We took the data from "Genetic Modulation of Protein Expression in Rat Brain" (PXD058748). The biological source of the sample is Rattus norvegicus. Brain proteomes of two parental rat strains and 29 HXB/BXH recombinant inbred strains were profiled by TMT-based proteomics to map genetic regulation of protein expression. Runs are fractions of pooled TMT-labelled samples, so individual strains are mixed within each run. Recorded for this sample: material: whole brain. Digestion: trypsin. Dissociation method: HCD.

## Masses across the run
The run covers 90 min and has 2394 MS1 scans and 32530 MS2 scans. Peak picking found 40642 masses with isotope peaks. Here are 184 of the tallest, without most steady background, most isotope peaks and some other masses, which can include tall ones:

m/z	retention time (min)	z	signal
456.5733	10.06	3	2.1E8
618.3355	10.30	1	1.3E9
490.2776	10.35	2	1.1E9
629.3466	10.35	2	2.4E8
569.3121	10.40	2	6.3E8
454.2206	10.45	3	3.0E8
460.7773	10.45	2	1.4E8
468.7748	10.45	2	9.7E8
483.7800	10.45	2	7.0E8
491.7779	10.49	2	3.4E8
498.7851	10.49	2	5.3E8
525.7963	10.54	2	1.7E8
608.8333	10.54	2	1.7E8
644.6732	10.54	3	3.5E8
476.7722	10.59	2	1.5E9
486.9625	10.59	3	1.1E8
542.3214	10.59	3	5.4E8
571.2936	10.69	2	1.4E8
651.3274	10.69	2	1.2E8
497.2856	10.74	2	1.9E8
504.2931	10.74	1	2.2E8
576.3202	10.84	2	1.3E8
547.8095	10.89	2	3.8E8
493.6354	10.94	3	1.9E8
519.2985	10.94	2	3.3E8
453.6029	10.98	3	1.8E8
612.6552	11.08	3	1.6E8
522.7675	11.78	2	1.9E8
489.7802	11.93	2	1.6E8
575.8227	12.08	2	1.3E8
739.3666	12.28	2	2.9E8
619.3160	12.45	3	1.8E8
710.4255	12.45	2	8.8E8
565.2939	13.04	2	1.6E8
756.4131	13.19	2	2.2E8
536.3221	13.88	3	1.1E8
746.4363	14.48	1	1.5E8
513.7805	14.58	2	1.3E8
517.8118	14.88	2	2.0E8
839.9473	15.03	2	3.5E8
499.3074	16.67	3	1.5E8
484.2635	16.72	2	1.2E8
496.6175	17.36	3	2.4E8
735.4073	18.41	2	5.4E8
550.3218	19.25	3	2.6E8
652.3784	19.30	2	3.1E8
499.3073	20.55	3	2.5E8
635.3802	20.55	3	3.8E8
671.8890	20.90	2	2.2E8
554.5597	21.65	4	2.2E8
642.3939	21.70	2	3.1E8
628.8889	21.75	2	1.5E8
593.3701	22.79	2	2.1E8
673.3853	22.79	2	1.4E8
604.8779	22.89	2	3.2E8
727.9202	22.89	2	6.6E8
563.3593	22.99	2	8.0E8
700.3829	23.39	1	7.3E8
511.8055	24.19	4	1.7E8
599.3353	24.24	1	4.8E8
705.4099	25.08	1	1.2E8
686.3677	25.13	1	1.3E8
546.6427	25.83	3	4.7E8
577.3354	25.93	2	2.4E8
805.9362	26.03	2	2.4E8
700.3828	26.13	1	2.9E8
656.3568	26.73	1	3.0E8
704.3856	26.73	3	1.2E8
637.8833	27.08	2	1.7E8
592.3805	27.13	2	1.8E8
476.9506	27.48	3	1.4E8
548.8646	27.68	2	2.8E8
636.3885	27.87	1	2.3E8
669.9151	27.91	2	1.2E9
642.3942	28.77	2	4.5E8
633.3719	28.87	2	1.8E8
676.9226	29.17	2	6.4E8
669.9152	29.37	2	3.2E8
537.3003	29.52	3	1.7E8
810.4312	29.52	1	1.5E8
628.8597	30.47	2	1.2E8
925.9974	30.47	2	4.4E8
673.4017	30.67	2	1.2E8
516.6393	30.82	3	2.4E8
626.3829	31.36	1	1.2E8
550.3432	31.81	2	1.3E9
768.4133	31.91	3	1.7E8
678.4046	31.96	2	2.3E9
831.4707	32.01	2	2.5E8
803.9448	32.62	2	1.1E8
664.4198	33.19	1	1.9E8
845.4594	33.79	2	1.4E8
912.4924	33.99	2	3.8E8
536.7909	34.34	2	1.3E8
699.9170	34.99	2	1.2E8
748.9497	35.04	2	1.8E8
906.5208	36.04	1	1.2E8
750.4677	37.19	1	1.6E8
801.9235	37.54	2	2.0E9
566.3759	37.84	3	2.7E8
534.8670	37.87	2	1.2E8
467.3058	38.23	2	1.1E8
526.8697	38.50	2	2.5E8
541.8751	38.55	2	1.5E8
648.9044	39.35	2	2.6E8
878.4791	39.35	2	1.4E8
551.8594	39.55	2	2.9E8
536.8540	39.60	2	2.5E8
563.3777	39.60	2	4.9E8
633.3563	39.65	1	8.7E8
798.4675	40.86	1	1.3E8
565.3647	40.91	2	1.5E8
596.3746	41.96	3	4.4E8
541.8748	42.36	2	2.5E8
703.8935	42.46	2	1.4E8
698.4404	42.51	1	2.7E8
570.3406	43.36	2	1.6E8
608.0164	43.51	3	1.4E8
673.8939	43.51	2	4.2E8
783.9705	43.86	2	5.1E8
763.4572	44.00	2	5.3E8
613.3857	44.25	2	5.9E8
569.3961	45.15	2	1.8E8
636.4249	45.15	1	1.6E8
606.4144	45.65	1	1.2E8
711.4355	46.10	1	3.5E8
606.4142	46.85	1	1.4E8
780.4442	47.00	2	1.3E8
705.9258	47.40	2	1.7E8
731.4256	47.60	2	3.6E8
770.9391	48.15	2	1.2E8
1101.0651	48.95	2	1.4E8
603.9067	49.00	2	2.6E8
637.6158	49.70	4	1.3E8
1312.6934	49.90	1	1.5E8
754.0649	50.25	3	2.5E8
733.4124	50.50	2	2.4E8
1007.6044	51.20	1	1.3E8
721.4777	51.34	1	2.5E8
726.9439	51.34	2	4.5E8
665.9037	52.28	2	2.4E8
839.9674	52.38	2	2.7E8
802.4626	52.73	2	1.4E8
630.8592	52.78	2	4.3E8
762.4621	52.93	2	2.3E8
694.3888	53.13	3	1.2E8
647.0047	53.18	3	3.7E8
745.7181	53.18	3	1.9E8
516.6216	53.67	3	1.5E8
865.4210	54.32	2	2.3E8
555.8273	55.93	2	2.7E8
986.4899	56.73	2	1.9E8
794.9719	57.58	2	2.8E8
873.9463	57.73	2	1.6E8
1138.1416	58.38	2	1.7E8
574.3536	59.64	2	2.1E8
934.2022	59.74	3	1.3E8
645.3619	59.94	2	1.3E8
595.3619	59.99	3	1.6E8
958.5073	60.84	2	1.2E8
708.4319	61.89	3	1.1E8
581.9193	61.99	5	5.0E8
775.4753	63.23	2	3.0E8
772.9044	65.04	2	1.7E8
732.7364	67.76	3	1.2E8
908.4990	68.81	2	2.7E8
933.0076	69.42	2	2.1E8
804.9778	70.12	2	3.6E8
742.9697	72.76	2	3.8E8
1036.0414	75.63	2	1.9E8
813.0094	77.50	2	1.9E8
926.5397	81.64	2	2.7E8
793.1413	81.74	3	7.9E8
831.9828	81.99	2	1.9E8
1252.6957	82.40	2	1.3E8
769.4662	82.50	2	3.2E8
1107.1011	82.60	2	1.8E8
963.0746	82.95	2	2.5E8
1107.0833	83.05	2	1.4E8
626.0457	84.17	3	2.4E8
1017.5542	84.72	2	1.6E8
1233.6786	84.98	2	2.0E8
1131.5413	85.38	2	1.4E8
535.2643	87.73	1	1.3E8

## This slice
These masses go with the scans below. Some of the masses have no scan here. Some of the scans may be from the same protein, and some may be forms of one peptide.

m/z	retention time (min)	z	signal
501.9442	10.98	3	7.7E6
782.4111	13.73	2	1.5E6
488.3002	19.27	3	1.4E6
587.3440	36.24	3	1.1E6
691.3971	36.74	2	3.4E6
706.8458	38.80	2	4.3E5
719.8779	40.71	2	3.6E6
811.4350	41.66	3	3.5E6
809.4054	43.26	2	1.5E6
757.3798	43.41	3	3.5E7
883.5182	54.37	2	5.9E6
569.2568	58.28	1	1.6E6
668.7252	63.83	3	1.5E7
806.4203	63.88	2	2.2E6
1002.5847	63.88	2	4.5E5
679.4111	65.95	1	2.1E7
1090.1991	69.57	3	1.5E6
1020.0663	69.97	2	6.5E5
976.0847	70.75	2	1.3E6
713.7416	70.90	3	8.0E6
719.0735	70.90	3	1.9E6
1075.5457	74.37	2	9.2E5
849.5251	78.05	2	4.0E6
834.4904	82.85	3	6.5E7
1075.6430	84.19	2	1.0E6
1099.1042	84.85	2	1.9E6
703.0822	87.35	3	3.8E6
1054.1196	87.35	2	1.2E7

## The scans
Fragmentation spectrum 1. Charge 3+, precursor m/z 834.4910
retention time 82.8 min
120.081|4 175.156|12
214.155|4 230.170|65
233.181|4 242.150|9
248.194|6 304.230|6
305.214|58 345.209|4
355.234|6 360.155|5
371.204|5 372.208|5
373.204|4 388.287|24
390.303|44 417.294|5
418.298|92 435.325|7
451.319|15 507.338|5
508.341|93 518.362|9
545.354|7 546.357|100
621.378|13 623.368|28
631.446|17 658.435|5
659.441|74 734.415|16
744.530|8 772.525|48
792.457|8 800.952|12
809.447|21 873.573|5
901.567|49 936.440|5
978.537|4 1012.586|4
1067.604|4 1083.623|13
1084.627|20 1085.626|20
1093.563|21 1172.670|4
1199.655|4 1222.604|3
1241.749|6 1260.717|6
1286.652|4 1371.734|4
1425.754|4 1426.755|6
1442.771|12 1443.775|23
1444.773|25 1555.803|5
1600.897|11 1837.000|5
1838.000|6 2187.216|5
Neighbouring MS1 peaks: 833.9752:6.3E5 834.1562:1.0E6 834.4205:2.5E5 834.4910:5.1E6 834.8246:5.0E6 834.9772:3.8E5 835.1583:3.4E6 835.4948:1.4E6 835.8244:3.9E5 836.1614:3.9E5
Best match: [TMTpro]-LQLLEPFDK[TMTpro]WDGK[TMTpro]
Match confidence: 99%
Source protein: Aconitate hydratase, mitochondrial (Aco2, Q9ER34)
Fragment matches: 120.081 is Imm-F, 214.155 is internal QL-CO, 242.150 is internal QL, 305.214 is intact tag, 355.234 is internal QLL, 360.155 is internal PFD, 390.303 is a1, 418.298 is b1, 451.319 is y1, 508.341 is y2, 518.362 is a2, 546.357 is b2, 621.378 is y5++, 623.368 is y3, 631.446 is a3, 659.441 is b3, 734.415 is internal DK[TMTpro]W, 744.530 is a4, 772.525 is b4, 792.457 is internal PFDK[TMTpro], 800.952 is y8++, 809.447 is y4, 873.573 is a5, 901.567 is b5, 978.537 is internal PFDK[TMTpro]W, 1093.563 is internal PFDK[TMTpro]WD, 1241.749 is y5, 1260.717 is b8, 1600.897 is y8

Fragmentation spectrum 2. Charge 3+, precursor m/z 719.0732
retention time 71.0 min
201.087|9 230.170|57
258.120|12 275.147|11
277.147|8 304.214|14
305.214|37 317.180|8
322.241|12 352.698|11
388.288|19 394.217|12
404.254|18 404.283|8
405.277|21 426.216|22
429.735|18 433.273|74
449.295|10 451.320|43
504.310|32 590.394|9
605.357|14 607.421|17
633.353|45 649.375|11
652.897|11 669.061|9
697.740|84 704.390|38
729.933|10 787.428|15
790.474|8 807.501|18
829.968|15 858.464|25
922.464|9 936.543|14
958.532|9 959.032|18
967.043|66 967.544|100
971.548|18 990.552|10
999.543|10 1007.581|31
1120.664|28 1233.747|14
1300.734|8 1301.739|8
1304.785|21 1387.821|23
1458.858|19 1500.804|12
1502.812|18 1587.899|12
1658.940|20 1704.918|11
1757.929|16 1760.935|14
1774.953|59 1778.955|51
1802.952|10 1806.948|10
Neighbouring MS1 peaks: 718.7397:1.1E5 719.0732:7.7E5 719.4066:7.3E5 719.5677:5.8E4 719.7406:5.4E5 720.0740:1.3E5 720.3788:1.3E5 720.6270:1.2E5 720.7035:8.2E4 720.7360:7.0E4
Best match: [TMTpro]-QAEAM[Oxidation]ALLAEAERK[TMTpro]
Match confidence: 99%
Source protein: Alpha-soluble NSF attachment protein (Napa, P54921)
Fragment matches: 304.214 is y2++, 305.214 is intact tag, 404.254 is y4++, 405.277 is a1, 433.273 is b1, 451.320 is y1, 504.310 is b2, 590.394 is y2-NH3, 605.357 is a3, 607.421 is y2, 633.353 is b3, 652.897 is y9++, 697.740 is precursor-CH4SO+++, 704.390 is b4, 787.428 is b5-CH4SO, 790.474 is y4-NH3, 807.501 is y4, 858.464 is b6-CH4SO, 922.464 is b6, 936.543 is y5, 971.548 is b7-CH4SO, 990.552 is y6-NH3, 1007.581 is y6, 1120.664 is y7, 1233.747 is y8, 1304.785 is y9, 1387.821 is y10-CH4SO, 1458.858 is y11-CH4SO, 1587.899 is y12-CH4SO, 1658.940 is y13-CH4SO

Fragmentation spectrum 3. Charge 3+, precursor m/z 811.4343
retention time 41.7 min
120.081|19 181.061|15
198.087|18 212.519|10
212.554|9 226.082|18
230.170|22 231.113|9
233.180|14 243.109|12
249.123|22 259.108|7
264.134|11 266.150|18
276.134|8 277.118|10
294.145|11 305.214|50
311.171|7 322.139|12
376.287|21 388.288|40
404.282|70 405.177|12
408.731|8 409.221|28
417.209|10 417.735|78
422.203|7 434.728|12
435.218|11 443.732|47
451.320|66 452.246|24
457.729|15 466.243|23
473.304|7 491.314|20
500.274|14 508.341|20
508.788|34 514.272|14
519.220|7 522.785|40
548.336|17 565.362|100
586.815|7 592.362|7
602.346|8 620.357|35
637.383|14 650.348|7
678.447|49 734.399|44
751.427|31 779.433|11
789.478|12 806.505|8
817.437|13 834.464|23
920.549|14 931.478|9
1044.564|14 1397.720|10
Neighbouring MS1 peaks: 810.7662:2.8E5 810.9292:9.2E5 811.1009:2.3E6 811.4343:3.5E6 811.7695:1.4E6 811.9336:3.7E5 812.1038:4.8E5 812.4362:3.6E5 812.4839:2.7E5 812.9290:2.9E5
Best match: [TMTpro]-VSENM[Oxidation]NLQFENQLNK[TMTpro]
Match confidence: 90%
Source protein: Cell division cycle and apoptosis regulator protein 1 (Ccar1, D4A2P1)
Fragment matches: 120.081 is Imm-F, 305.214 is intact tag, 376.287 is a1, 404.282 is b1, 405.177 is internal QFE, 451.320 is y1, 473.304 is b2-H2O, 491.314 is b2, 519.220 is internal QFEN, 548.336 is y2-NH3, 565.362 is y2, 592.362 is a3, 602.346 is b3-H2O, 620.357 is b3, 678.447 is y3, 734.399 is b4, 789.478 is y4-NH3, 806.505 is y4, 817.437 is b5-CH4SO, 920.549 is y5, 931.478 is b6-CH4SO, 1044.564 is b7-CH4SO

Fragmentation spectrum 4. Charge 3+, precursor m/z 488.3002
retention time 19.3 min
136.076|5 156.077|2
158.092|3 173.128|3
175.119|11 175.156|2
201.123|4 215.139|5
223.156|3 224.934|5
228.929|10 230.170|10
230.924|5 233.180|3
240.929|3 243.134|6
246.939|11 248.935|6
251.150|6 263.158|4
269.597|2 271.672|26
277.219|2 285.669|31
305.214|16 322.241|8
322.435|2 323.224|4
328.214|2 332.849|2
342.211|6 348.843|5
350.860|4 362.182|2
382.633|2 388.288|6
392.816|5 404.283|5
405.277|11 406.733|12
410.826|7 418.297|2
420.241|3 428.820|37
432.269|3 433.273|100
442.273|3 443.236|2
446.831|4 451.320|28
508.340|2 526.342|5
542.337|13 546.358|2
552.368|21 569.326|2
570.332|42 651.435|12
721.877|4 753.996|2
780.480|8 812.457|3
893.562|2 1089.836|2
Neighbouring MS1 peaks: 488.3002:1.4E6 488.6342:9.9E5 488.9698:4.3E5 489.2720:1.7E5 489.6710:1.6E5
Best match: [TMTpro]-QHLEVTK[TMTpro]
Match confidence: 99%
Source protein: RUN and FYVE domain containing 2 (Rufy2, A0A0G2K4D6)
Fragment matches: 173.128 is internal VT-CO, 201.123 is internal VT, 215.139 is internal LE-CO, 223.156 is internal HL-CO, 243.134 is internal LE, 251.150 is internal HL, 285.669 is b2++, 305.214 is intact tag, 342.211 is b3++, 405.277 is a1, 406.733 is b4++, 433.273 is b1, 451.320 is y1, 542.337 is a2, 552.368 is y2, 570.332 is b2, 651.435 is y3, 780.480 is y4, 812.457 is b4, 893.562 is y5

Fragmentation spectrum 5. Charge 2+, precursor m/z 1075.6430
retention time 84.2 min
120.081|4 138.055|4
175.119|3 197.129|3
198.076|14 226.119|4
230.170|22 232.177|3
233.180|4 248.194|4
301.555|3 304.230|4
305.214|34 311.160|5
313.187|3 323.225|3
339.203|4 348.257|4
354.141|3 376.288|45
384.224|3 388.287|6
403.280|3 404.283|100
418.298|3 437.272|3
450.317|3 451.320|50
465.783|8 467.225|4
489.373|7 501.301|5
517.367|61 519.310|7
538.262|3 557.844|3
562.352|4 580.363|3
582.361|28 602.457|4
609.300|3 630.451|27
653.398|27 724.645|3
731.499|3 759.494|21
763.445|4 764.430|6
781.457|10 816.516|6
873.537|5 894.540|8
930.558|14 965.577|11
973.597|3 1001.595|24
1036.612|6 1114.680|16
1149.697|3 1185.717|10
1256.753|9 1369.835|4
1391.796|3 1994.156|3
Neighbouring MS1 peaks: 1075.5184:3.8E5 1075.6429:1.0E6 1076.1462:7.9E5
Best match: [TMTpro]-VIIEGGGALAALQAMK[TMTpro]
Match confidence: 99%
Source protein: Armadillo repeat-containing protein 6 (Armc6, A0A9K3Y7P0)
Fragment matches: 305.214 is intact tag, 313.187 is internal ALQ, 376.288 is a1, 384.224 is internal AALQ, 404.283 is b1, 451.320 is y1, 489.373 is a2, 517.367 is b2, 582.361 is y2, 602.457 is a3, 630.451 is b3, 653.398 is y3, 731.499 is a4, 759.494 is b4, 763.445 is y4-H2O, 764.430 is y4-NH3, 781.457 is y4, 816.516 is b5, 873.537 is b6, 894.540 is y5, 930.558 is b7, 965.577 is y6, 973.597 is a8, 1001.595 is b8, 1036.612 is y7, 1114.680 is b9, 1149.697 is y8, 1185.717 is b10, 1256.753 is b11, 1369.835 is b12, 1391.796 is y12

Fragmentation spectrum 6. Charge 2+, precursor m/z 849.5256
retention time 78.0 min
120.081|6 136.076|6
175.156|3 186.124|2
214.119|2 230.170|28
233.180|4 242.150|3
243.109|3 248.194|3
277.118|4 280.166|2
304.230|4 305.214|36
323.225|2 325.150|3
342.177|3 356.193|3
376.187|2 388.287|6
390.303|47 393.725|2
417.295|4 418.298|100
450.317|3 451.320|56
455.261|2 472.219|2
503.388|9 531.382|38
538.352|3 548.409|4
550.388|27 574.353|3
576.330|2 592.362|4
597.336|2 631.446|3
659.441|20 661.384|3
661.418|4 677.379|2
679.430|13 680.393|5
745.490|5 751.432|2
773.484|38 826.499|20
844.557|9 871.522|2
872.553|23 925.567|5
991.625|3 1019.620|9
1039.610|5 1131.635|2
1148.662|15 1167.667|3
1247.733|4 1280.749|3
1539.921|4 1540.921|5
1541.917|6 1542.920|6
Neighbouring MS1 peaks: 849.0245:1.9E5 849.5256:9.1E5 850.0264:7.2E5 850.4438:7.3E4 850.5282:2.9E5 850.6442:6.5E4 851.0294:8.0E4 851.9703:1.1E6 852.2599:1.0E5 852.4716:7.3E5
Best match: [TMTpro]-LIQNVFEVK[TMTpro]
Match confidence: 99%
Source protein: Exocyst complex component 5 (Exoc5, P97878)
Fragment matches: 120.081 is Imm-F, 186.124 is internal NV-CO, 214.119 is internal NV, 242.150 is internal IQ, 243.109 is internal QN, 277.118 is internal FE, 305.214 is intact tag, 342.177 is internal QNV, 356.193 is internal IQN, 376.187 is internal VFE, 390.303 is a1, 418.298 is b1, 451.320 is y1, 455.261 is internal IQNV, 503.388 is a2, 531.382 is b2, 550.388 is y2, 631.446 is a3, 659.441 is b3, 661.418 is y3-H2O, 679.430 is y3, 745.490 is a4, 773.484 is b4, 826.499 is y4, 844.557 is a5, 872.553 is b5, 925.567 is y5, 991.625 is a6, 1019.620 is b6, 1039.610 is y6, 1131.635 is b7-NH3, 1148.662 is b7, 1167.667 is y7, 1247.733 is b8, 1280.749 is y8

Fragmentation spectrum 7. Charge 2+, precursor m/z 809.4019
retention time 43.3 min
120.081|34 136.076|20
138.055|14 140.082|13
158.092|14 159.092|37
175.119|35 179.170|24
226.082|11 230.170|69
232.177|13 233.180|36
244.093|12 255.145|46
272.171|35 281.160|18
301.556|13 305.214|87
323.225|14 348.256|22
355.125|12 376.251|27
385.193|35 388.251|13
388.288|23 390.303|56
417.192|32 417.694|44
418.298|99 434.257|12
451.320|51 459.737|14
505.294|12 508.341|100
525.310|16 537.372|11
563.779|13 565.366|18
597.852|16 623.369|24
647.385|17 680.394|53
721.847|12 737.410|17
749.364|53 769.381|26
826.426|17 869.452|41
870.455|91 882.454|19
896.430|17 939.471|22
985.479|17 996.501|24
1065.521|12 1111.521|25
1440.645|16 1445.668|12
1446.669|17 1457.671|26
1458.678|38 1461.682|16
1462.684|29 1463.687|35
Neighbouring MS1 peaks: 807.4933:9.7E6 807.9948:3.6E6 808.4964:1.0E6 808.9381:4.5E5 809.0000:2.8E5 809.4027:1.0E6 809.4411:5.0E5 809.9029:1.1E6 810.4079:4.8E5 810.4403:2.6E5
Best match: [TMTpro]-AEEDFVSYTPR
Match confidence: 90%
Source protein: Paladin (Pald1, D3ZCT5)
Fragment matches: 120.081 is Imm-F, 136.076 is Imm-Y, 158.092 is y1-NH3, 175.119 is y1, 255.145 is y2-NH3, 272.171 is y2, 305.214 is intact tag, 348.256 is a1, 376.251 is b1, 505.294 is b2, 749.364 is b4, 869.452 is y7, 896.430 is b5

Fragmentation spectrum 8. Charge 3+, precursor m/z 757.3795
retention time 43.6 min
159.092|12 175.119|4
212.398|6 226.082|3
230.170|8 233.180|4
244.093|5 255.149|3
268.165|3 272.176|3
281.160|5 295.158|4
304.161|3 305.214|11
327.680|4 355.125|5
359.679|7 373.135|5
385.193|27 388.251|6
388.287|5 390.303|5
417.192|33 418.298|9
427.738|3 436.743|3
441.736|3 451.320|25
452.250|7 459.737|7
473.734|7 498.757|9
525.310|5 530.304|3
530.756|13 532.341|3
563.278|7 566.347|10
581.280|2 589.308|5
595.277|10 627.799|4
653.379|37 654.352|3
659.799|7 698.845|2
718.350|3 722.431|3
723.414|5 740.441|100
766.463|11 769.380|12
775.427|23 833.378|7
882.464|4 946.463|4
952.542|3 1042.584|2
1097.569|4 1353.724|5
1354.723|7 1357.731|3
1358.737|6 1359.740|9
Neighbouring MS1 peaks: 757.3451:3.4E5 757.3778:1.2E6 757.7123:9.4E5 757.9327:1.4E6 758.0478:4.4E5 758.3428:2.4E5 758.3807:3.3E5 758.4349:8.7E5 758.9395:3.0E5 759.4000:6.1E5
Best match: [TMTpro]-M[Oxidation]HEDINEEWISDK[TMTpro]
Match confidence: 99%
Source protein: NADH-ubiquinone oxidoreductase 75 kDa subunit, mitochondrial (Ndufs1, Q66HF1)
Fragment matches: 159.092 is Imm-W, 295.158 is b2++, 305.214 is intact tag, 355.125 is internal NEE-H2O, 359.679 is b3++, 373.135 is internal NEE, 417.192 is b4++, 451.320 is y1, 452.250 is b1, 473.734 is b5++, 525.310 is b2-CH4SO, 530.756 is b6++, 566.347 is y2, 589.308 is b2, 595.277 is b7++, 653.379 is y3, 654.352 is b3-CH4SO, 659.799 is b8++, 718.350 is b3, 766.463 is y4, 769.380 is b4-CH4SO, 833.378 is b4, 882.464 is b5-CH4SO, 946.463 is b5, 952.542 is y5
Likely also present: [TMTpro]-INQDPLGIQGR, charge 2, m/z 757.93; its peaks: 175.119 is y1, 530.304 is y5, 532.341 is b2, 740.441 is y7, 775.427 is b4, 1042.584 is b7, 1097.569 is y10

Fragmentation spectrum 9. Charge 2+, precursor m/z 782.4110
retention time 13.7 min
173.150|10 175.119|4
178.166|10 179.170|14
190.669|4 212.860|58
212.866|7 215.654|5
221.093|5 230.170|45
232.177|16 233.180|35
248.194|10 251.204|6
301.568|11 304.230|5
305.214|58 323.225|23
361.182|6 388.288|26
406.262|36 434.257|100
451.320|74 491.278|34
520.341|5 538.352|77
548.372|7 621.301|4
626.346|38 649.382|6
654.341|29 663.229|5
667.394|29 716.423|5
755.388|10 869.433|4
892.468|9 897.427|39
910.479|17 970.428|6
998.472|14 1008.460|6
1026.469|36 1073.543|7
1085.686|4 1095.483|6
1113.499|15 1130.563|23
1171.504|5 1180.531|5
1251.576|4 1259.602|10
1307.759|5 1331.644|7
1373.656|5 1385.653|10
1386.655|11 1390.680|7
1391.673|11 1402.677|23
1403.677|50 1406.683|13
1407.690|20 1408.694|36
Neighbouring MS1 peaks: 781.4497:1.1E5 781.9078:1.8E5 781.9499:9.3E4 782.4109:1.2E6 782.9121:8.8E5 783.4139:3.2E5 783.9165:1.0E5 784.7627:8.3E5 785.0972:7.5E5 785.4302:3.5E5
Best match: [TMTpro]-EGYENESK[TMTpro]
Match confidence: 99%
Source protein: Guanylate-binding protein 2 (Gbp2, Q63663)
Fragment matches: 221.093 is internal GY, 305.214 is intact tag, 406.262 is a1, 434.257 is b1, 451.320 is y1, 491.278 is b2, 520.341 is y2-H2O, 538.352 is y2, 626.346 is a3, 649.382 is y3-H2O, 654.341 is b3, 667.394 is y3, 869.433 is a5, 892.468 is y5-H2O, 897.427 is b5, 910.479 is y5, 998.472 is a6, 1008.460 is b6-H2O, 1026.469 is b6, 1073.543 is y6, 1095.483 is b7-H2O, 1113.499 is b7, 1130.563 is y7

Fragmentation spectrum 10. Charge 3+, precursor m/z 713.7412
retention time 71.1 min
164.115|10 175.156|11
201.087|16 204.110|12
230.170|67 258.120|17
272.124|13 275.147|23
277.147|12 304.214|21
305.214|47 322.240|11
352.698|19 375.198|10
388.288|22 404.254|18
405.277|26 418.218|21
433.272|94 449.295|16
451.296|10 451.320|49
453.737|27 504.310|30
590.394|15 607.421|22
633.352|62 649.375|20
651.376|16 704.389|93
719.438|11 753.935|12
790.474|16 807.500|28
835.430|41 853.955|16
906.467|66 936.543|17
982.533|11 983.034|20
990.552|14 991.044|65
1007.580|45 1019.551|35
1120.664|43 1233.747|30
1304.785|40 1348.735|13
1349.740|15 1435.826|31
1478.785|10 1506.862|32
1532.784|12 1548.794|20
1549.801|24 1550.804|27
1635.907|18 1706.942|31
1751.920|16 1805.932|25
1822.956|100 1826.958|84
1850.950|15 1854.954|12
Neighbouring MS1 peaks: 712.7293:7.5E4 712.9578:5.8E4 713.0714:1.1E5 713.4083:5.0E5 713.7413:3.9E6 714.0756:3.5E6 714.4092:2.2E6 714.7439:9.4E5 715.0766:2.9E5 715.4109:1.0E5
Against scan 2, this peptide measures about 16.00 Da lighter. Recurring here: that scan's y2++, y4, y4++, y5, y6, y7, y8 and y9. Shifted by that mass: that scan's b6 to 906.467.
Best match: [TMTpro]-QAEAMALLAEAERK[TMTpro]
Match confidence: 99%
Source protein: Alpha-soluble NSF attachment protein (Napa, P54921)
Fragment matches: 201.087 is internal AE, 272.124 is internal AEA, 304.214 is y2++, 305.214 is intact tag, 404.254 is y4++, 405.277 is a1, 433.272 is b1, 451.320 is y1, 504.310 is b2, 590.394 is y2-NH3, 607.421 is y2, 633.352 is b3, 704.389 is b4, 719.438 is y3-NH3, 753.935 is y11++, 790.474 is y4-NH3, 807.500 is y4, 835.430 is b5, 906.467 is b6, 936.543 is y5, 990.552 is y6-NH3, 1007.580 is y6, 1019.551 is b7, 1120.664 is y7, 1233.747 is y8, 1304.785 is y9, 1435.826 is y10, 1506.862 is y11, 1532.784 is b12, 1635.907 is y12, 1706.942 is y13

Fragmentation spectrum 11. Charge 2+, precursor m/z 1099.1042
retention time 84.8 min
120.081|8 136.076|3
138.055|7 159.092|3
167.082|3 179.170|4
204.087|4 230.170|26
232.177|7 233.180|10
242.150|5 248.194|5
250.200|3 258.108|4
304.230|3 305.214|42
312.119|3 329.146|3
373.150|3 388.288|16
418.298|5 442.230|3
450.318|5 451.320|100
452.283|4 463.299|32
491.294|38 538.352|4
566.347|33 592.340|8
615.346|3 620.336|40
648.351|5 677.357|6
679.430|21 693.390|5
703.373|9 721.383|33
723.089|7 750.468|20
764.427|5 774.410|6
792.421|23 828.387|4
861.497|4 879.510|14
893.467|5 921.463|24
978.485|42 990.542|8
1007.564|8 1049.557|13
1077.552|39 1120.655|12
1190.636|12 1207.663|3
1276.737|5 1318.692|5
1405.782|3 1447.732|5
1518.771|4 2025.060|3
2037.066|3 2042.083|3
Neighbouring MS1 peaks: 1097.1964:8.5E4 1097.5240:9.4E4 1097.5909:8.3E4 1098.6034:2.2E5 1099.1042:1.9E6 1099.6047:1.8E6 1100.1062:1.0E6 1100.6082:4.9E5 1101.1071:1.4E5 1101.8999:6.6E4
Best match: [TMTpro]-WETAEGVLQEALDK[TMTpro]
Match confidence: 99%
Source protein: Coatomer subunit epsilon (Cope, A6KA59)
Fragment matches: 159.092 is Imm-W, 242.150 is internal LQ, 258.108 is internal QE, 305.214 is intact tag, 329.146 is internal QEA, 442.230 is internal LQEA, 451.320 is y1, 463.299 is a1, 491.294 is b1, 566.347 is y2, 592.340 is a2, 620.336 is b2, 679.430 is y3, 693.390 is a3, 703.373 is b3-H2O, 721.383 is b3, 750.468 is y4, 764.427 is a4, 774.410 is b4-H2O, 792.421 is b4, 861.497 is y5-H2O, 879.510 is y5, 893.467 is a5, 921.463 is b5, 978.485 is b6, 990.542 is y6-NH3, 1007.564 is y6, 1049.557 is a7, 1077.552 is b7, 1120.655 is y7, 1190.636 is b8, 1276.737 is y9, 1318.692 is b9, 1405.782 is y10, 1447.732 is b10, 1518.771 is b11

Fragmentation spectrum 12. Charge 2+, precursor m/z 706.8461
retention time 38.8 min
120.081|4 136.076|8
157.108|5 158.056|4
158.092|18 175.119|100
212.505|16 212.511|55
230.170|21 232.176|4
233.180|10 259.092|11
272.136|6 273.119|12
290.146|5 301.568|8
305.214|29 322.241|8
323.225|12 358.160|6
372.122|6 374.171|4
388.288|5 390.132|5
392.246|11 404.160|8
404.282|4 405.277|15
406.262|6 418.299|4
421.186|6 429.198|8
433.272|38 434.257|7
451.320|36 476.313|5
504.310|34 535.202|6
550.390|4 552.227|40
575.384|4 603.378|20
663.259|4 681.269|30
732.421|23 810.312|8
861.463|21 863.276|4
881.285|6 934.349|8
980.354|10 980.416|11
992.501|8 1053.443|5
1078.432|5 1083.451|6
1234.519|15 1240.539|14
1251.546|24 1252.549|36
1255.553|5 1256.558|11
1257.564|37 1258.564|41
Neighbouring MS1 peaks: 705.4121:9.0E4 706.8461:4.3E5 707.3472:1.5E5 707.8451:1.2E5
Best match: [TMTpro]-QAVEEMMDR
Match confidence: 99%
Source protein: Shootin-1 (Shtn1, A0MZ67)
Fragment matches: 157.108 is y1-H2O, 158.092 is y1-NH3, 175.119 is y1, 259.092 is internal EE, 272.136 is y2-H2O, 273.119 is y2-NH3, 290.146 is y2, 305.214 is intact tag, 358.160 is internal VEE, 372.122 is internal EEM-H2O, 390.132 is internal EEM, 404.160 is y3-NH3, 405.277 is a1, 421.186 is y3, 429.198 is internal AVEE, 433.272 is b1, 476.313 is a2, 504.310 is b2, 535.202 is y4-NH3, 552.227 is y4, 575.384 is a3, 603.378 is b3, 663.259 is y5-H2O, 681.269 is y5, 732.421 is b4, 810.312 is y6, 861.463 is b5, 980.416 is y8, 992.501 is b6

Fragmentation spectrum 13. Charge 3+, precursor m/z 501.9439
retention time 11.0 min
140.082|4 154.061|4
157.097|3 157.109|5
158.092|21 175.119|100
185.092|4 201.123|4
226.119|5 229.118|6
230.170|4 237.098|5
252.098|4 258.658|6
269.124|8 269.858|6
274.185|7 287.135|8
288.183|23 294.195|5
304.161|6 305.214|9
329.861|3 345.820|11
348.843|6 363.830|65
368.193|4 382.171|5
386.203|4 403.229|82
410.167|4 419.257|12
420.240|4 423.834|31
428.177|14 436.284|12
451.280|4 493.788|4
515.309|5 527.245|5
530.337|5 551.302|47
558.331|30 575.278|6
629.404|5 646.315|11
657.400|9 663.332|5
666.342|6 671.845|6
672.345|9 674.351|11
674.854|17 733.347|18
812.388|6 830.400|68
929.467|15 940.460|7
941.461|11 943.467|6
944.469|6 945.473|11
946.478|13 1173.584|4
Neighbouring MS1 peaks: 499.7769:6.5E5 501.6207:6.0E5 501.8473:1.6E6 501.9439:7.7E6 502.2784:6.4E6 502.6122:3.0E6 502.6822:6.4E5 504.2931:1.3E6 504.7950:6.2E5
Best match: [TMTpro]-NRVPSAGDVER
Match confidence: 99%
Source protein: Mitochondrial import receptor subunit TOM34 (Tomm34, Q3KRD5)
Fragment matches: 157.097 is internal PS-CO, 157.109 is y1-H2O, 158.092 is y1-NH3, 175.119 is y1, 185.092 is internal PS, 201.123 is internal VE-CO, 229.118 is internal VE, 287.135 is y2-NH3, 288.183 is b2++, 304.161 is y2, 305.214 is intact tag, 386.203 is y3-NH3, 403.229 is y3, 419.257 is b1, 428.177 is internal PSAGD, 493.788 is b7++, 527.245 is internal PSAGDV, 551.302 is b8++, 558.331 is b2-NH3, 575.278 is y5, 646.315 is y6, 657.400 is b3-NH3, 733.347 is y7, 812.388 is y8-H2O, 830.400 is y8, 929.467 is y9

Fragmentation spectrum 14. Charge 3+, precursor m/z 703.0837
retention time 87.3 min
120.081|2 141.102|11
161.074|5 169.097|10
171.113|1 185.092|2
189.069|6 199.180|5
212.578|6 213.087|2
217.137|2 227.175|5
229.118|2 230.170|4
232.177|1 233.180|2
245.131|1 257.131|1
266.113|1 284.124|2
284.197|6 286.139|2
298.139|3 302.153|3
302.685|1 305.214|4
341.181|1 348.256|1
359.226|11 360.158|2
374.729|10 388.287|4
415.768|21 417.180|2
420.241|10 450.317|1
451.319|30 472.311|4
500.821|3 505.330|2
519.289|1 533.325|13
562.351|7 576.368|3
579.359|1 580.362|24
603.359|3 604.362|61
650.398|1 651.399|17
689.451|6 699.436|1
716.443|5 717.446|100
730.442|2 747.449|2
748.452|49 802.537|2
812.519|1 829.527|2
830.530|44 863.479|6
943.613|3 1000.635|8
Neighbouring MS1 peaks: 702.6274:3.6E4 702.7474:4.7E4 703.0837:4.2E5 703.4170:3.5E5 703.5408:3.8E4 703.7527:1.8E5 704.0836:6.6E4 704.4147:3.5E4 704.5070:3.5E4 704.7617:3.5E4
Best match: [TMTpro]-DLAILLGMLDPAEK[TMTpro]
Match confidence: 99%
Source protein: Peroxiredoxin-6 (Prdx6, O35244)
Fragment matches: 141.102 is internal PA-CO, 161.074 is internal GM-CO, 169.097 is internal PA, 171.113 is internal LG, 185.092 is internal DP-CO, 189.069 is internal GM, 199.180 is internal IL-CO, 213.087 is internal DP, 217.137 is internal ML-CO, 227.175 is internal IL, 229.118 is internal LD, 245.131 is internal ML, 284.124 is internal DPA, 284.197 is internal LLG, 298.139 is internal PAE, 302.153 is internal LGM, 305.214 is intact tag, 360.158 is internal MLD, 374.729 is y4++, 417.180 is internal GMLD, 420.241 is b1, 451.319 is y1, 505.330 is a2, 533.325 is b2, 562.351 is y2-H2O, 576.368 is a3, 580.362 is y2, 604.362 is b3, 651.399 is y3, 689.451 is a4, 699.436 is b4-H2O, 717.446 is b4, 730.442 is y4-H2O, 748.452 is y4, 802.537 is a5, 812.519 is b5-H2O, 830.530 is b5, 863.479 is y5, 943.613 is b6, 1000.635 is b7

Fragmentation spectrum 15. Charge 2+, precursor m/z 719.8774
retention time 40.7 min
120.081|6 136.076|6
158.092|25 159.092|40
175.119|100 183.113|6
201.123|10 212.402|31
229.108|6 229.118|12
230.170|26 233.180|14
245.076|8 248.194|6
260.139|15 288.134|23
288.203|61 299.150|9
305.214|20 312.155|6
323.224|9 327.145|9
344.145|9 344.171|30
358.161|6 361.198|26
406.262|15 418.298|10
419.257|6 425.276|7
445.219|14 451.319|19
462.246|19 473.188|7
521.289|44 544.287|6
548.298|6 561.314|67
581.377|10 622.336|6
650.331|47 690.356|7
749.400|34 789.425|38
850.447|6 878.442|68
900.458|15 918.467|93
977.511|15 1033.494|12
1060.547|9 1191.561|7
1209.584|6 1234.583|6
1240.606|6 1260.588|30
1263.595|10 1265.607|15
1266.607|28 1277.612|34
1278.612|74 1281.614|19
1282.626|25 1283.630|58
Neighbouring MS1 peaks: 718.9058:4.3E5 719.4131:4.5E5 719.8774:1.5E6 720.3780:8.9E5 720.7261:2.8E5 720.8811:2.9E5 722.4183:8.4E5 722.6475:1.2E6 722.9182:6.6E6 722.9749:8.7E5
Best match: [TMTpro]-TDEVEVTWR
Match confidence: 99%
Source protein: tRNA N6-adenosine threonylcarbamoyltransferase (Osgep, Q9WVS2)
Fragment matches: 158.092 is y1-NH3, 159.092 is Imm-W, 175.119 is y1, 183.113 is internal VT-H2O, 201.123 is internal VT, 229.118 is internal EV, 245.076 is internal DE, 260.139 is internal TW-CO, 288.134 is internal TW, 305.214 is intact tag, 344.145 is internal DEV, 344.171 is y2-NH3, 358.161 is internal EVE, 361.198 is y2, 406.262 is b1, 445.219 is y3-NH3, 462.246 is y3, 473.188 is internal DEVE, 521.289 is b2, 544.287 is y4-NH3, 561.314 is y4, 622.336 is a3, 650.331 is b3, 690.356 is y5, 749.400 is b4, 789.425 is y6, 850.447 is a5, 878.442 is b5, 900.458 is y7-H2O, 918.467 is y7, 977.511 is b6, 1033.494 is y8, 1060.547 is b7-H2O

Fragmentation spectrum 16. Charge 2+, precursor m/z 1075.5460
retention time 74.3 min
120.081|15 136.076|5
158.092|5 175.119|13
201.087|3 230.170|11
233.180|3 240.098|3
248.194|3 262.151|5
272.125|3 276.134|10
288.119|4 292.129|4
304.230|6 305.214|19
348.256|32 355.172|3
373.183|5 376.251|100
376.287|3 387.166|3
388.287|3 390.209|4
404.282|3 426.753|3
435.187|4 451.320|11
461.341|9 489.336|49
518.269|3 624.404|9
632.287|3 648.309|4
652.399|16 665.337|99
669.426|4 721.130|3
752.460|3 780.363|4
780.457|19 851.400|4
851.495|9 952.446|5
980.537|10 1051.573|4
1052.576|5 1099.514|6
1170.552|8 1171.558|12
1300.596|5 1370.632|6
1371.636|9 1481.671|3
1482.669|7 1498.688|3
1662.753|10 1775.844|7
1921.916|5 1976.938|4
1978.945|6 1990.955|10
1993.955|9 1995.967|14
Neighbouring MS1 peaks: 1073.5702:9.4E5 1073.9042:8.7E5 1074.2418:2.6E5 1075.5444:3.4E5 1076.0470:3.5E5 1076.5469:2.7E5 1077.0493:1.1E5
Best match: [TMTpro]-ALYQAEAFTADFQQSR
Match confidence: 99%
Source protein: Serine protease inhibitor A3N (Serpina3n, P09006)
Fragment matches: 120.081 is Imm-F, 136.076 is Imm-Y, 158.092 is y1-NH3, 175.119 is y1, 201.087 is internal AE, 262.151 is y2, 272.125 is internal AEA, 276.134 is internal FQ, 288.119 is internal TAD, 292.129 is internal YQ, 305.214 is intact tag, 348.256 is a1, 373.183 is y3-NH3, 376.251 is b1, 390.209 is y3, 435.187 is internal FTAD, 461.341 is a2, 489.336 is b2, 518.269 is y4, 624.404 is a3, 648.309 is y5-NH3, 652.399 is b3, 665.337 is y5, 752.460 is a4, 780.363 is y6, 780.457 is b4, 851.400 is y7, 851.495 is b5, 952.446 is y8, 980.537 is b6, 1051.573 is b7, 1052.576 is b7 M+1, 1099.514 is y9, 1170.552 is y10, 1370.632 is y12, 1371.636 is y12 M+1, 1481.671 is y13-NH3, 1498.688 is y13

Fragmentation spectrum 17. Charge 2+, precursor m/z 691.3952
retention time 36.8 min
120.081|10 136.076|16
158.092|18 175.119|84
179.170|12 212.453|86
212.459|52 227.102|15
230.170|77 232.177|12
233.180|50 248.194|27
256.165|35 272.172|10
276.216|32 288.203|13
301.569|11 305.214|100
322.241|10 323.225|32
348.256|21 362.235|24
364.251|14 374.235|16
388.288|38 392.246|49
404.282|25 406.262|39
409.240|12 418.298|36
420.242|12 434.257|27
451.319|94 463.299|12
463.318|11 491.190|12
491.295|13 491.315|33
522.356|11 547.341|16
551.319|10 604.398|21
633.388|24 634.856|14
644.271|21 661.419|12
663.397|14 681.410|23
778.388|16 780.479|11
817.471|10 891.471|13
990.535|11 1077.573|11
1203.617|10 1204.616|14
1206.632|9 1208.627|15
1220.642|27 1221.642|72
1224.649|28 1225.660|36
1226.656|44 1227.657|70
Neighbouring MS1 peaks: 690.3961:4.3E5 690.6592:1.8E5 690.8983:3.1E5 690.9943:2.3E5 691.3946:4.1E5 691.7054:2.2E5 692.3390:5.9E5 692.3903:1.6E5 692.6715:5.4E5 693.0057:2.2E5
Best match: [TMTpro]-SVIGSSC[Carbamidomethyl]VIR
Match confidence: 99%
Source protein: Translation initiation factor eIF2B subunit gamma (Eif2b3, P70541)
Fragment matches: 158.092 is y1-NH3, 175.119 is y1, 288.203 is y2, 305.214 is intact tag, 364.251 is a1, 392.246 is b1, 463.318 is a2, 491.315 is b2, 604.398 is b3, 661.419 is b4, 778.388 is y7, 817.471 is b6-H2O, 891.471 is y8, 990.535 is y9

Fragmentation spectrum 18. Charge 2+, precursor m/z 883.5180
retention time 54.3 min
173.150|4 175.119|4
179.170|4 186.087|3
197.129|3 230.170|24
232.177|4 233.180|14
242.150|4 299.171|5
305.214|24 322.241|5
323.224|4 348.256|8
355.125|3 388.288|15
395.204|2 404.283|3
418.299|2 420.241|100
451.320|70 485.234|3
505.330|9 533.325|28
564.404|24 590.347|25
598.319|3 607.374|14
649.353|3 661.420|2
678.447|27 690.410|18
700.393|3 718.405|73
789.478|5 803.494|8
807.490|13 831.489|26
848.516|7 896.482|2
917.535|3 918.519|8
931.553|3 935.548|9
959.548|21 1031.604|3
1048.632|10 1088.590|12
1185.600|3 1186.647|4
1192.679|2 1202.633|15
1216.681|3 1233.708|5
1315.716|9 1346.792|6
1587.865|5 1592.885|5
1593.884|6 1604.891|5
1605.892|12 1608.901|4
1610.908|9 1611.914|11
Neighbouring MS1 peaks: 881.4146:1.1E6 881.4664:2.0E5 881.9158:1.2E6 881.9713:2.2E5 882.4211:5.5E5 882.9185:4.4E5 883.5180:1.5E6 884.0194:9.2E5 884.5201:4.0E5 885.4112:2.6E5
Best match: [TMTpro]-DLGQLQENLK[TMTpro]
Match confidence: 99%
Source protein: Cell division cycle and apoptosis regulator protein 1 (Ccar1, D4A2P1)
Fragment matches: 186.087 is internal GQ, 242.150 is internal QL, 299.171 is internal LGQ, 305.214 is intact tag, 420.241 is b1, 451.320 is y1, 485.234 is internal LQEN, 505.330 is a2, 533.325 is b2, 564.404 is y2, 590.347 is b3, 661.420 is y3-NH3, 678.447 is y3, 690.410 is a4, 700.393 is b4-H2O, 718.405 is b4, 789.478 is y4-H2O, 803.494 is a5, 807.490 is y4, 831.489 is b5, 917.535 is y5-H2O, 918.519 is y5-NH3, 931.553 is a6, 935.548 is y5, 959.548 is b6, 1031.604 is y6-NH3, 1048.632 is y6, 1088.590 is b7, 1185.600 is b8-NH3, 1202.633 is b8, 1216.681 is y8-NH3, 1233.708 is y8, 1315.716 is b9, 1346.792 is y9

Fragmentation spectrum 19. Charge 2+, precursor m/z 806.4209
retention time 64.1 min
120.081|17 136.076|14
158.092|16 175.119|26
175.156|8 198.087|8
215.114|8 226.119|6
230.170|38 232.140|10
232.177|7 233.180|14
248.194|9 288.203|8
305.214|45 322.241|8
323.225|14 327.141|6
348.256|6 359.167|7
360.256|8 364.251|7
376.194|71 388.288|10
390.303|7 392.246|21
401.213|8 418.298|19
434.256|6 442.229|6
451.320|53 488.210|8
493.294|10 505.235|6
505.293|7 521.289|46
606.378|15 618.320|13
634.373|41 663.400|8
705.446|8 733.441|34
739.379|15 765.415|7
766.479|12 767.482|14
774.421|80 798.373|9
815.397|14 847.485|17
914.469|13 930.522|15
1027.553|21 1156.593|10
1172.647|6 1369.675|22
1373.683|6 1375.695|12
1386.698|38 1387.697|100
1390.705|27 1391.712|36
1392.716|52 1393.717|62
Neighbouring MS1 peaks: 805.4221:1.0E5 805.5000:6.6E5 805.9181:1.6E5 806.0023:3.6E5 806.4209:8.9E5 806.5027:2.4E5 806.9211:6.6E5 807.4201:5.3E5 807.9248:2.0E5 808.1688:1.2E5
Best match: [TMTpro]-SEIVNM[Oxidation]LEGSGR
Match confidence: 99%
Source protein: Ankyrin 1 (Ank1, A0A8I5ZJ94)
Fragment matches: 158.092 is y1-NH3, 175.119 is y1, 215.114 is y2-NH3, 232.140 is y2, 305.214 is intact tag, 359.167 is y4-NH3, 364.251 is a1, 376.194 is y4, 392.246 is b1, 488.210 is y5-NH3, 493.294 is a2, 505.235 is y5, 521.289 is b2, 606.378 is a3, 618.320 is y6, 634.373 is b3, 705.446 is a4, 733.441 is b4, 774.421 is precursor-CH4SO++, 815.397 is y8-CH4SO, 847.485 is b5, 914.469 is y9-CH4SO, 930.522 is b6-CH4SO, 1027.553 is y10-CH4SO, 1156.593 is y11-CH4SO, 1172.647 is b8-CH4SO

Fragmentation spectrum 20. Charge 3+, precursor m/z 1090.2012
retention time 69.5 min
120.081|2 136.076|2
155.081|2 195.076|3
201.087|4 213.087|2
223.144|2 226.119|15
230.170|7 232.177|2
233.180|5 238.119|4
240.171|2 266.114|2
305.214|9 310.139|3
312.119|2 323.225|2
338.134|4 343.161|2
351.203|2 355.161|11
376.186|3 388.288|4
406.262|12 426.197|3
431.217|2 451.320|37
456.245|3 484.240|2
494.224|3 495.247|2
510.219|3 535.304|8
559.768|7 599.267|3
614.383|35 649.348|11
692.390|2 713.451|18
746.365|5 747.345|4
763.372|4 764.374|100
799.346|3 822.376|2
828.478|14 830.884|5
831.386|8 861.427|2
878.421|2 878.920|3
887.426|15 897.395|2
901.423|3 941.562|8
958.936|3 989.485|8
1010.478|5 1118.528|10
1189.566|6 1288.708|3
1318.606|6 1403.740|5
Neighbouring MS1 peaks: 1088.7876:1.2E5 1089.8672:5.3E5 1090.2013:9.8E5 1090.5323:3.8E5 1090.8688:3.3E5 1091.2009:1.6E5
Best match: [TMTpro]-TENDPQEAESEM[Oxidation]ALDAEFLDVYK[TMTpro]
Match confidence: 90%
Source protein: Rab-like protein 6 (Rabl6, A6JT87)
Fragment matches: 120.081 is Imm-F, 136.076 is Imm-Y, 201.087 is internal EA, 213.087 is internal DP, 226.119 is internal PQ, 305.214 is intact tag, 355.161 is internal PQE, 376.186 is internal FLD, 406.262 is b1, 426.197 is internal PQEA, 451.320 is y1, 535.304 is b2, 614.383 is y2, 649.348 is b3, 713.451 is y3, 746.365 is b4-H2O, 747.345 is b4-NH3, 764.374 is b4, 828.478 is y4, 861.427 is b5, 941.562 is y5, 989.485 is b6, 1118.528 is b7, 1189.566 is b8, 1288.708 is y8, 1318.606 is b9, 1403.740 is y9

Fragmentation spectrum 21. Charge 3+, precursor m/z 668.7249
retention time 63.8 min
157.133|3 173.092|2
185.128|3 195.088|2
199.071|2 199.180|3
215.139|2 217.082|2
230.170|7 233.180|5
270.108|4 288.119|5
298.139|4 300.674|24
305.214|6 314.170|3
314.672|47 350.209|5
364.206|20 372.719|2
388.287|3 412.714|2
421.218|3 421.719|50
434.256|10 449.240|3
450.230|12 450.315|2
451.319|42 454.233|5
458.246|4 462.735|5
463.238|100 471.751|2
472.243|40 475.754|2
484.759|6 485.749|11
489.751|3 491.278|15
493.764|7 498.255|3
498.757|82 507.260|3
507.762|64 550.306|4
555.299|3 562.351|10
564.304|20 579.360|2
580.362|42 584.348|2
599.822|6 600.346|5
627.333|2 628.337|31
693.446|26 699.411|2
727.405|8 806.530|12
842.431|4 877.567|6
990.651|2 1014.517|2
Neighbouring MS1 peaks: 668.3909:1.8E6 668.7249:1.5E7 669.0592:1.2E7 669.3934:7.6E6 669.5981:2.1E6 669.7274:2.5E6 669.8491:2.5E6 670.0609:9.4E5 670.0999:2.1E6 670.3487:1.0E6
Best match: [TMTpro]-EGHVDTALALLEK[TMTpro]
Match confidence: 99%
Source protein: Ankyrin 1 (Ank1, A0A8I5ZJ94)
Fragment matches: 157.133 is internal AL-CO, 173.092 is internal TA, 185.128 is internal AL, 195.088 is internal GH, 199.071 is internal DT-H2O, 217.082 is internal DT, 270.108 is internal DTA-H2O, 288.119 is internal DTA, 305.214 is intact tag, 314.672 is b3++, 364.206 is b4++, 412.714 is b5-H2O++, 421.719 is b5++, 434.256 is b1, 451.319 is y1, 463.238 is b6-H2O++, 472.243 is b6++, 491.278 is b2, 498.757 is b7-H2O++, 507.762 is b7++, 555.299 is b8-H2O++, 562.351 is y2-H2O, 564.304 is b8++, 580.362 is y2, 599.822 is b9++, 600.346 is a3, 628.337 is b3, 693.446 is y3, 699.411 is a4, 727.405 is b4, 806.530 is y4, 842.431 is b5, 877.567 is y5, 990.651 is y6, 1014.517 is b7

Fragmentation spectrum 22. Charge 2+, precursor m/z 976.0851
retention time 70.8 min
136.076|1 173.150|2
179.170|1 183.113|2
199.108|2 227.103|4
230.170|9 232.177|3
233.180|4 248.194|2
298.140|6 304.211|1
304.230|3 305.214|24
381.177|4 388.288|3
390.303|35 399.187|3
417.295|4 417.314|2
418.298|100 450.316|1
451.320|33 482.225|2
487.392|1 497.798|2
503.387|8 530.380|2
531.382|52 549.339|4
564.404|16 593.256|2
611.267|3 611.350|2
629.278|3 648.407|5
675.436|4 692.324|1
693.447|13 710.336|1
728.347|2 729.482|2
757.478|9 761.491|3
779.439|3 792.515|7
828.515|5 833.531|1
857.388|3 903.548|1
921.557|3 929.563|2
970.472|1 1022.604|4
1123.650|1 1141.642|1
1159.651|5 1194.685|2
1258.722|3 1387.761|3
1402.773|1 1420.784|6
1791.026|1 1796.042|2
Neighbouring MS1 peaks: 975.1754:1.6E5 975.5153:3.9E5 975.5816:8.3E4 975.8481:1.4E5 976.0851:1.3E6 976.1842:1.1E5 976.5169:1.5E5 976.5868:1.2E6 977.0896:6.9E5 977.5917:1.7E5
Best match: [TMTpro]-LLPEATTEVEIK[TMTpro]
Match confidence: 99%
Source protein: Sodium channel protein type 8 subunit alpha (Scn8a, O88420)
Fragment matches: 199.108 is internal PE-CO, 227.103 is internal PE, 298.140 is internal PEA, 305.214 is intact tag, 390.303 is a1, 399.187 is internal PEAT, 418.298 is b1, 451.320 is y1, 503.387 is a2, 531.382 is b2, 564.404 is y2, 629.278 is internal PEATTE, 675.436 is y3-H2O, 693.447 is y3, 729.482 is a4, 757.478 is b4, 792.515 is y4, 828.515 is b5, 903.548 is y5-H2O, 921.557 is y5, 929.563 is b6, 1022.604 is y6, 1123.650 is y7, 1141.642 is b8-H2O, 1159.651 is b8, 1194.685 is y8, 1258.722 is b9, 1387.761 is b10, 1402.773 is y10-H2O, 1420.784 is y10

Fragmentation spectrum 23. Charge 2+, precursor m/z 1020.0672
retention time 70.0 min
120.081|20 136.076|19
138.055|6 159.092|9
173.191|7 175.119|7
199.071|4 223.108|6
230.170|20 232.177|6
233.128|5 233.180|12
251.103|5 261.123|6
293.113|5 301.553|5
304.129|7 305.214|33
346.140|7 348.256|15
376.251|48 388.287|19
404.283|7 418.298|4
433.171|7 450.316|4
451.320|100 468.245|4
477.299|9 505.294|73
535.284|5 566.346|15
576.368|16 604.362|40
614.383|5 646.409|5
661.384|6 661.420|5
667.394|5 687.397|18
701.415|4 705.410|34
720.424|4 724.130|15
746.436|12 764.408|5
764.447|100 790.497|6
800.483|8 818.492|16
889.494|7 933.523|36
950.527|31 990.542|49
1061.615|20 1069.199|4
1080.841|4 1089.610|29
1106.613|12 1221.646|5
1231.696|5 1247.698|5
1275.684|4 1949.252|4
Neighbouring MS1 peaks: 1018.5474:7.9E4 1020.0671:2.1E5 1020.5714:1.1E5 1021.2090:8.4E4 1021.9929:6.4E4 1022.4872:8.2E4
Best match: [TMTpro]-AEVTLDGVWPTDK[TMTpro]
Match confidence: 99%
Source protein: Nuclear pore complex protein Nup98-Nup96 (Nup98, P49793)
Fragment matches: 159.092 is Imm-W, 305.214 is intact tag, 348.256 is a1, 376.251 is b1, 451.320 is y1, 477.299 is a2, 505.294 is b2, 566.346 is y2, 576.368 is a3, 604.362 is b3, 667.394 is y3, 687.397 is b4-H2O, 705.410 is b4, 746.436 is y4-H2O, 764.447 is y4, 790.497 is a5, 800.483 is b5-H2O, 818.492 is b5, 933.523 is b6, 950.527 is y5, 990.542 is b7, 1061.615 is a8, 1089.610 is b8, 1106.613 is y7, 1221.646 is y8, 1247.698 is a9, 1275.684 is b9

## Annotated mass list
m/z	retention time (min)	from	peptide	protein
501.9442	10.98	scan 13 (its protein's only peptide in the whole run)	[TMTpro]-NRVPSAGDVER	Tomm34 (rests on one peptide)
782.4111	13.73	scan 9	[TMTpro]-EGYENESK[TMTpro]	Gbp2
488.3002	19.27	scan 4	[TMTpro]-QHLEVTK[TMTpro]	Rufy2
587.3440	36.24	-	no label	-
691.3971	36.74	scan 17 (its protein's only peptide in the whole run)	[TMTpro]-SVIGSSC[Carbamidomethyl]VIR	Eif2b3 (rests on one peptide)
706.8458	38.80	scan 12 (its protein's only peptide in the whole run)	[TMTpro]-QAVEEMMDR	Shtn1 (rests on one peptide)
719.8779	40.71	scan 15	[TMTpro]-TDEVEVTWR	Osgep
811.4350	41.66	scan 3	[TMTpro]-VSENM[Oxidation]NLQFENQLNK[TMTpro]	Ccar1
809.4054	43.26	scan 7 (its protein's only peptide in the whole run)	[TMTpro]-AEEDFVSYTPR	Pald1 (rests on one peptide)
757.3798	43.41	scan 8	[TMTpro]-M[Oxidation]HEDINEEWISDK[TMTpro]	Ndufs1
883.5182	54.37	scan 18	[TMTpro]-DLGQLQENLK[TMTpro]	Ccar1
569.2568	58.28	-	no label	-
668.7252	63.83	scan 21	[TMTpro]-EGHVDTALALLEK[TMTpro]	Ank1
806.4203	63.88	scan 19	[TMTpro]-SEIVNM[Oxidation]LEGSGR	Ank1
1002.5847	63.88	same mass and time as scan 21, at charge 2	[TMTpro]-EGHVDTALALLEK[TMTpro]	Ank1
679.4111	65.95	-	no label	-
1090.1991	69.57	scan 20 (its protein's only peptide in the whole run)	[TMTpro]-TENDPQEAESEM[Oxidation]ALDAEFLDVYK[TMTpro]	Rabl6 (rests on one peptide)
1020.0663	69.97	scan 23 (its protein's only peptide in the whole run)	[TMTpro]-AEVTLDGVWPTDK[TMTpro]	Nup98 (rests on one peptide)
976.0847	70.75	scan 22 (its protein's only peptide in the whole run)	[TMTpro]-LLPEATTEVEIK[TMTpro]	Scn8a (rests on one peptide)
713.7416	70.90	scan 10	[TMTpro]-QAEAMALLAEAERK[TMTpro]	Napa
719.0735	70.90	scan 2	[TMTpro]-QAEAM[Oxidation]ALLAEAERK[TMTpro]	Napa
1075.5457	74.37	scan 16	[TMTpro]-ALYQAEAFTADFQQSR	Serpina3n
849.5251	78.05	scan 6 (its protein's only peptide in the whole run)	[TMTpro]-LIQNVFEVK[TMTpro]	Exoc5 (rests on one peptide)
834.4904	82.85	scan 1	[TMTpro]-LQLLEPFDK[TMTpro]WDGK[TMTpro]	Aco2
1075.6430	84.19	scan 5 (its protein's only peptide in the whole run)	[TMTpro]-VIIEGGGALAALQAMK[TMTpro]	Armc6 (rests on one peptide)
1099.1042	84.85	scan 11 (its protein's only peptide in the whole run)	[TMTpro]-WETAEGVLQEALDK[TMTpro]	Cope (rests on one peptide)
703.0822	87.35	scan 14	[TMTpro]-DLAILLGMLDPAEK[TMTpro]	Prdx6
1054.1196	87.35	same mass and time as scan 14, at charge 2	[TMTpro]-DLAILLGMLDPAEK[TMTpro]	Prdx6

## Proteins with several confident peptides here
- Scans 3 and 18: 2 peptides of Cell division cycle and apoptosis regulator protein 1 (Ccar1, D4A2P1). These scans cover residues 1096-1120 of its 1157 residues.
- Scans 19 and 21: 2 peptides of Ankyrin 1 (Ank1, A0A8I5ZJ94). These scans cover residues 546-558 and 1518-1529 of its 1908 residues.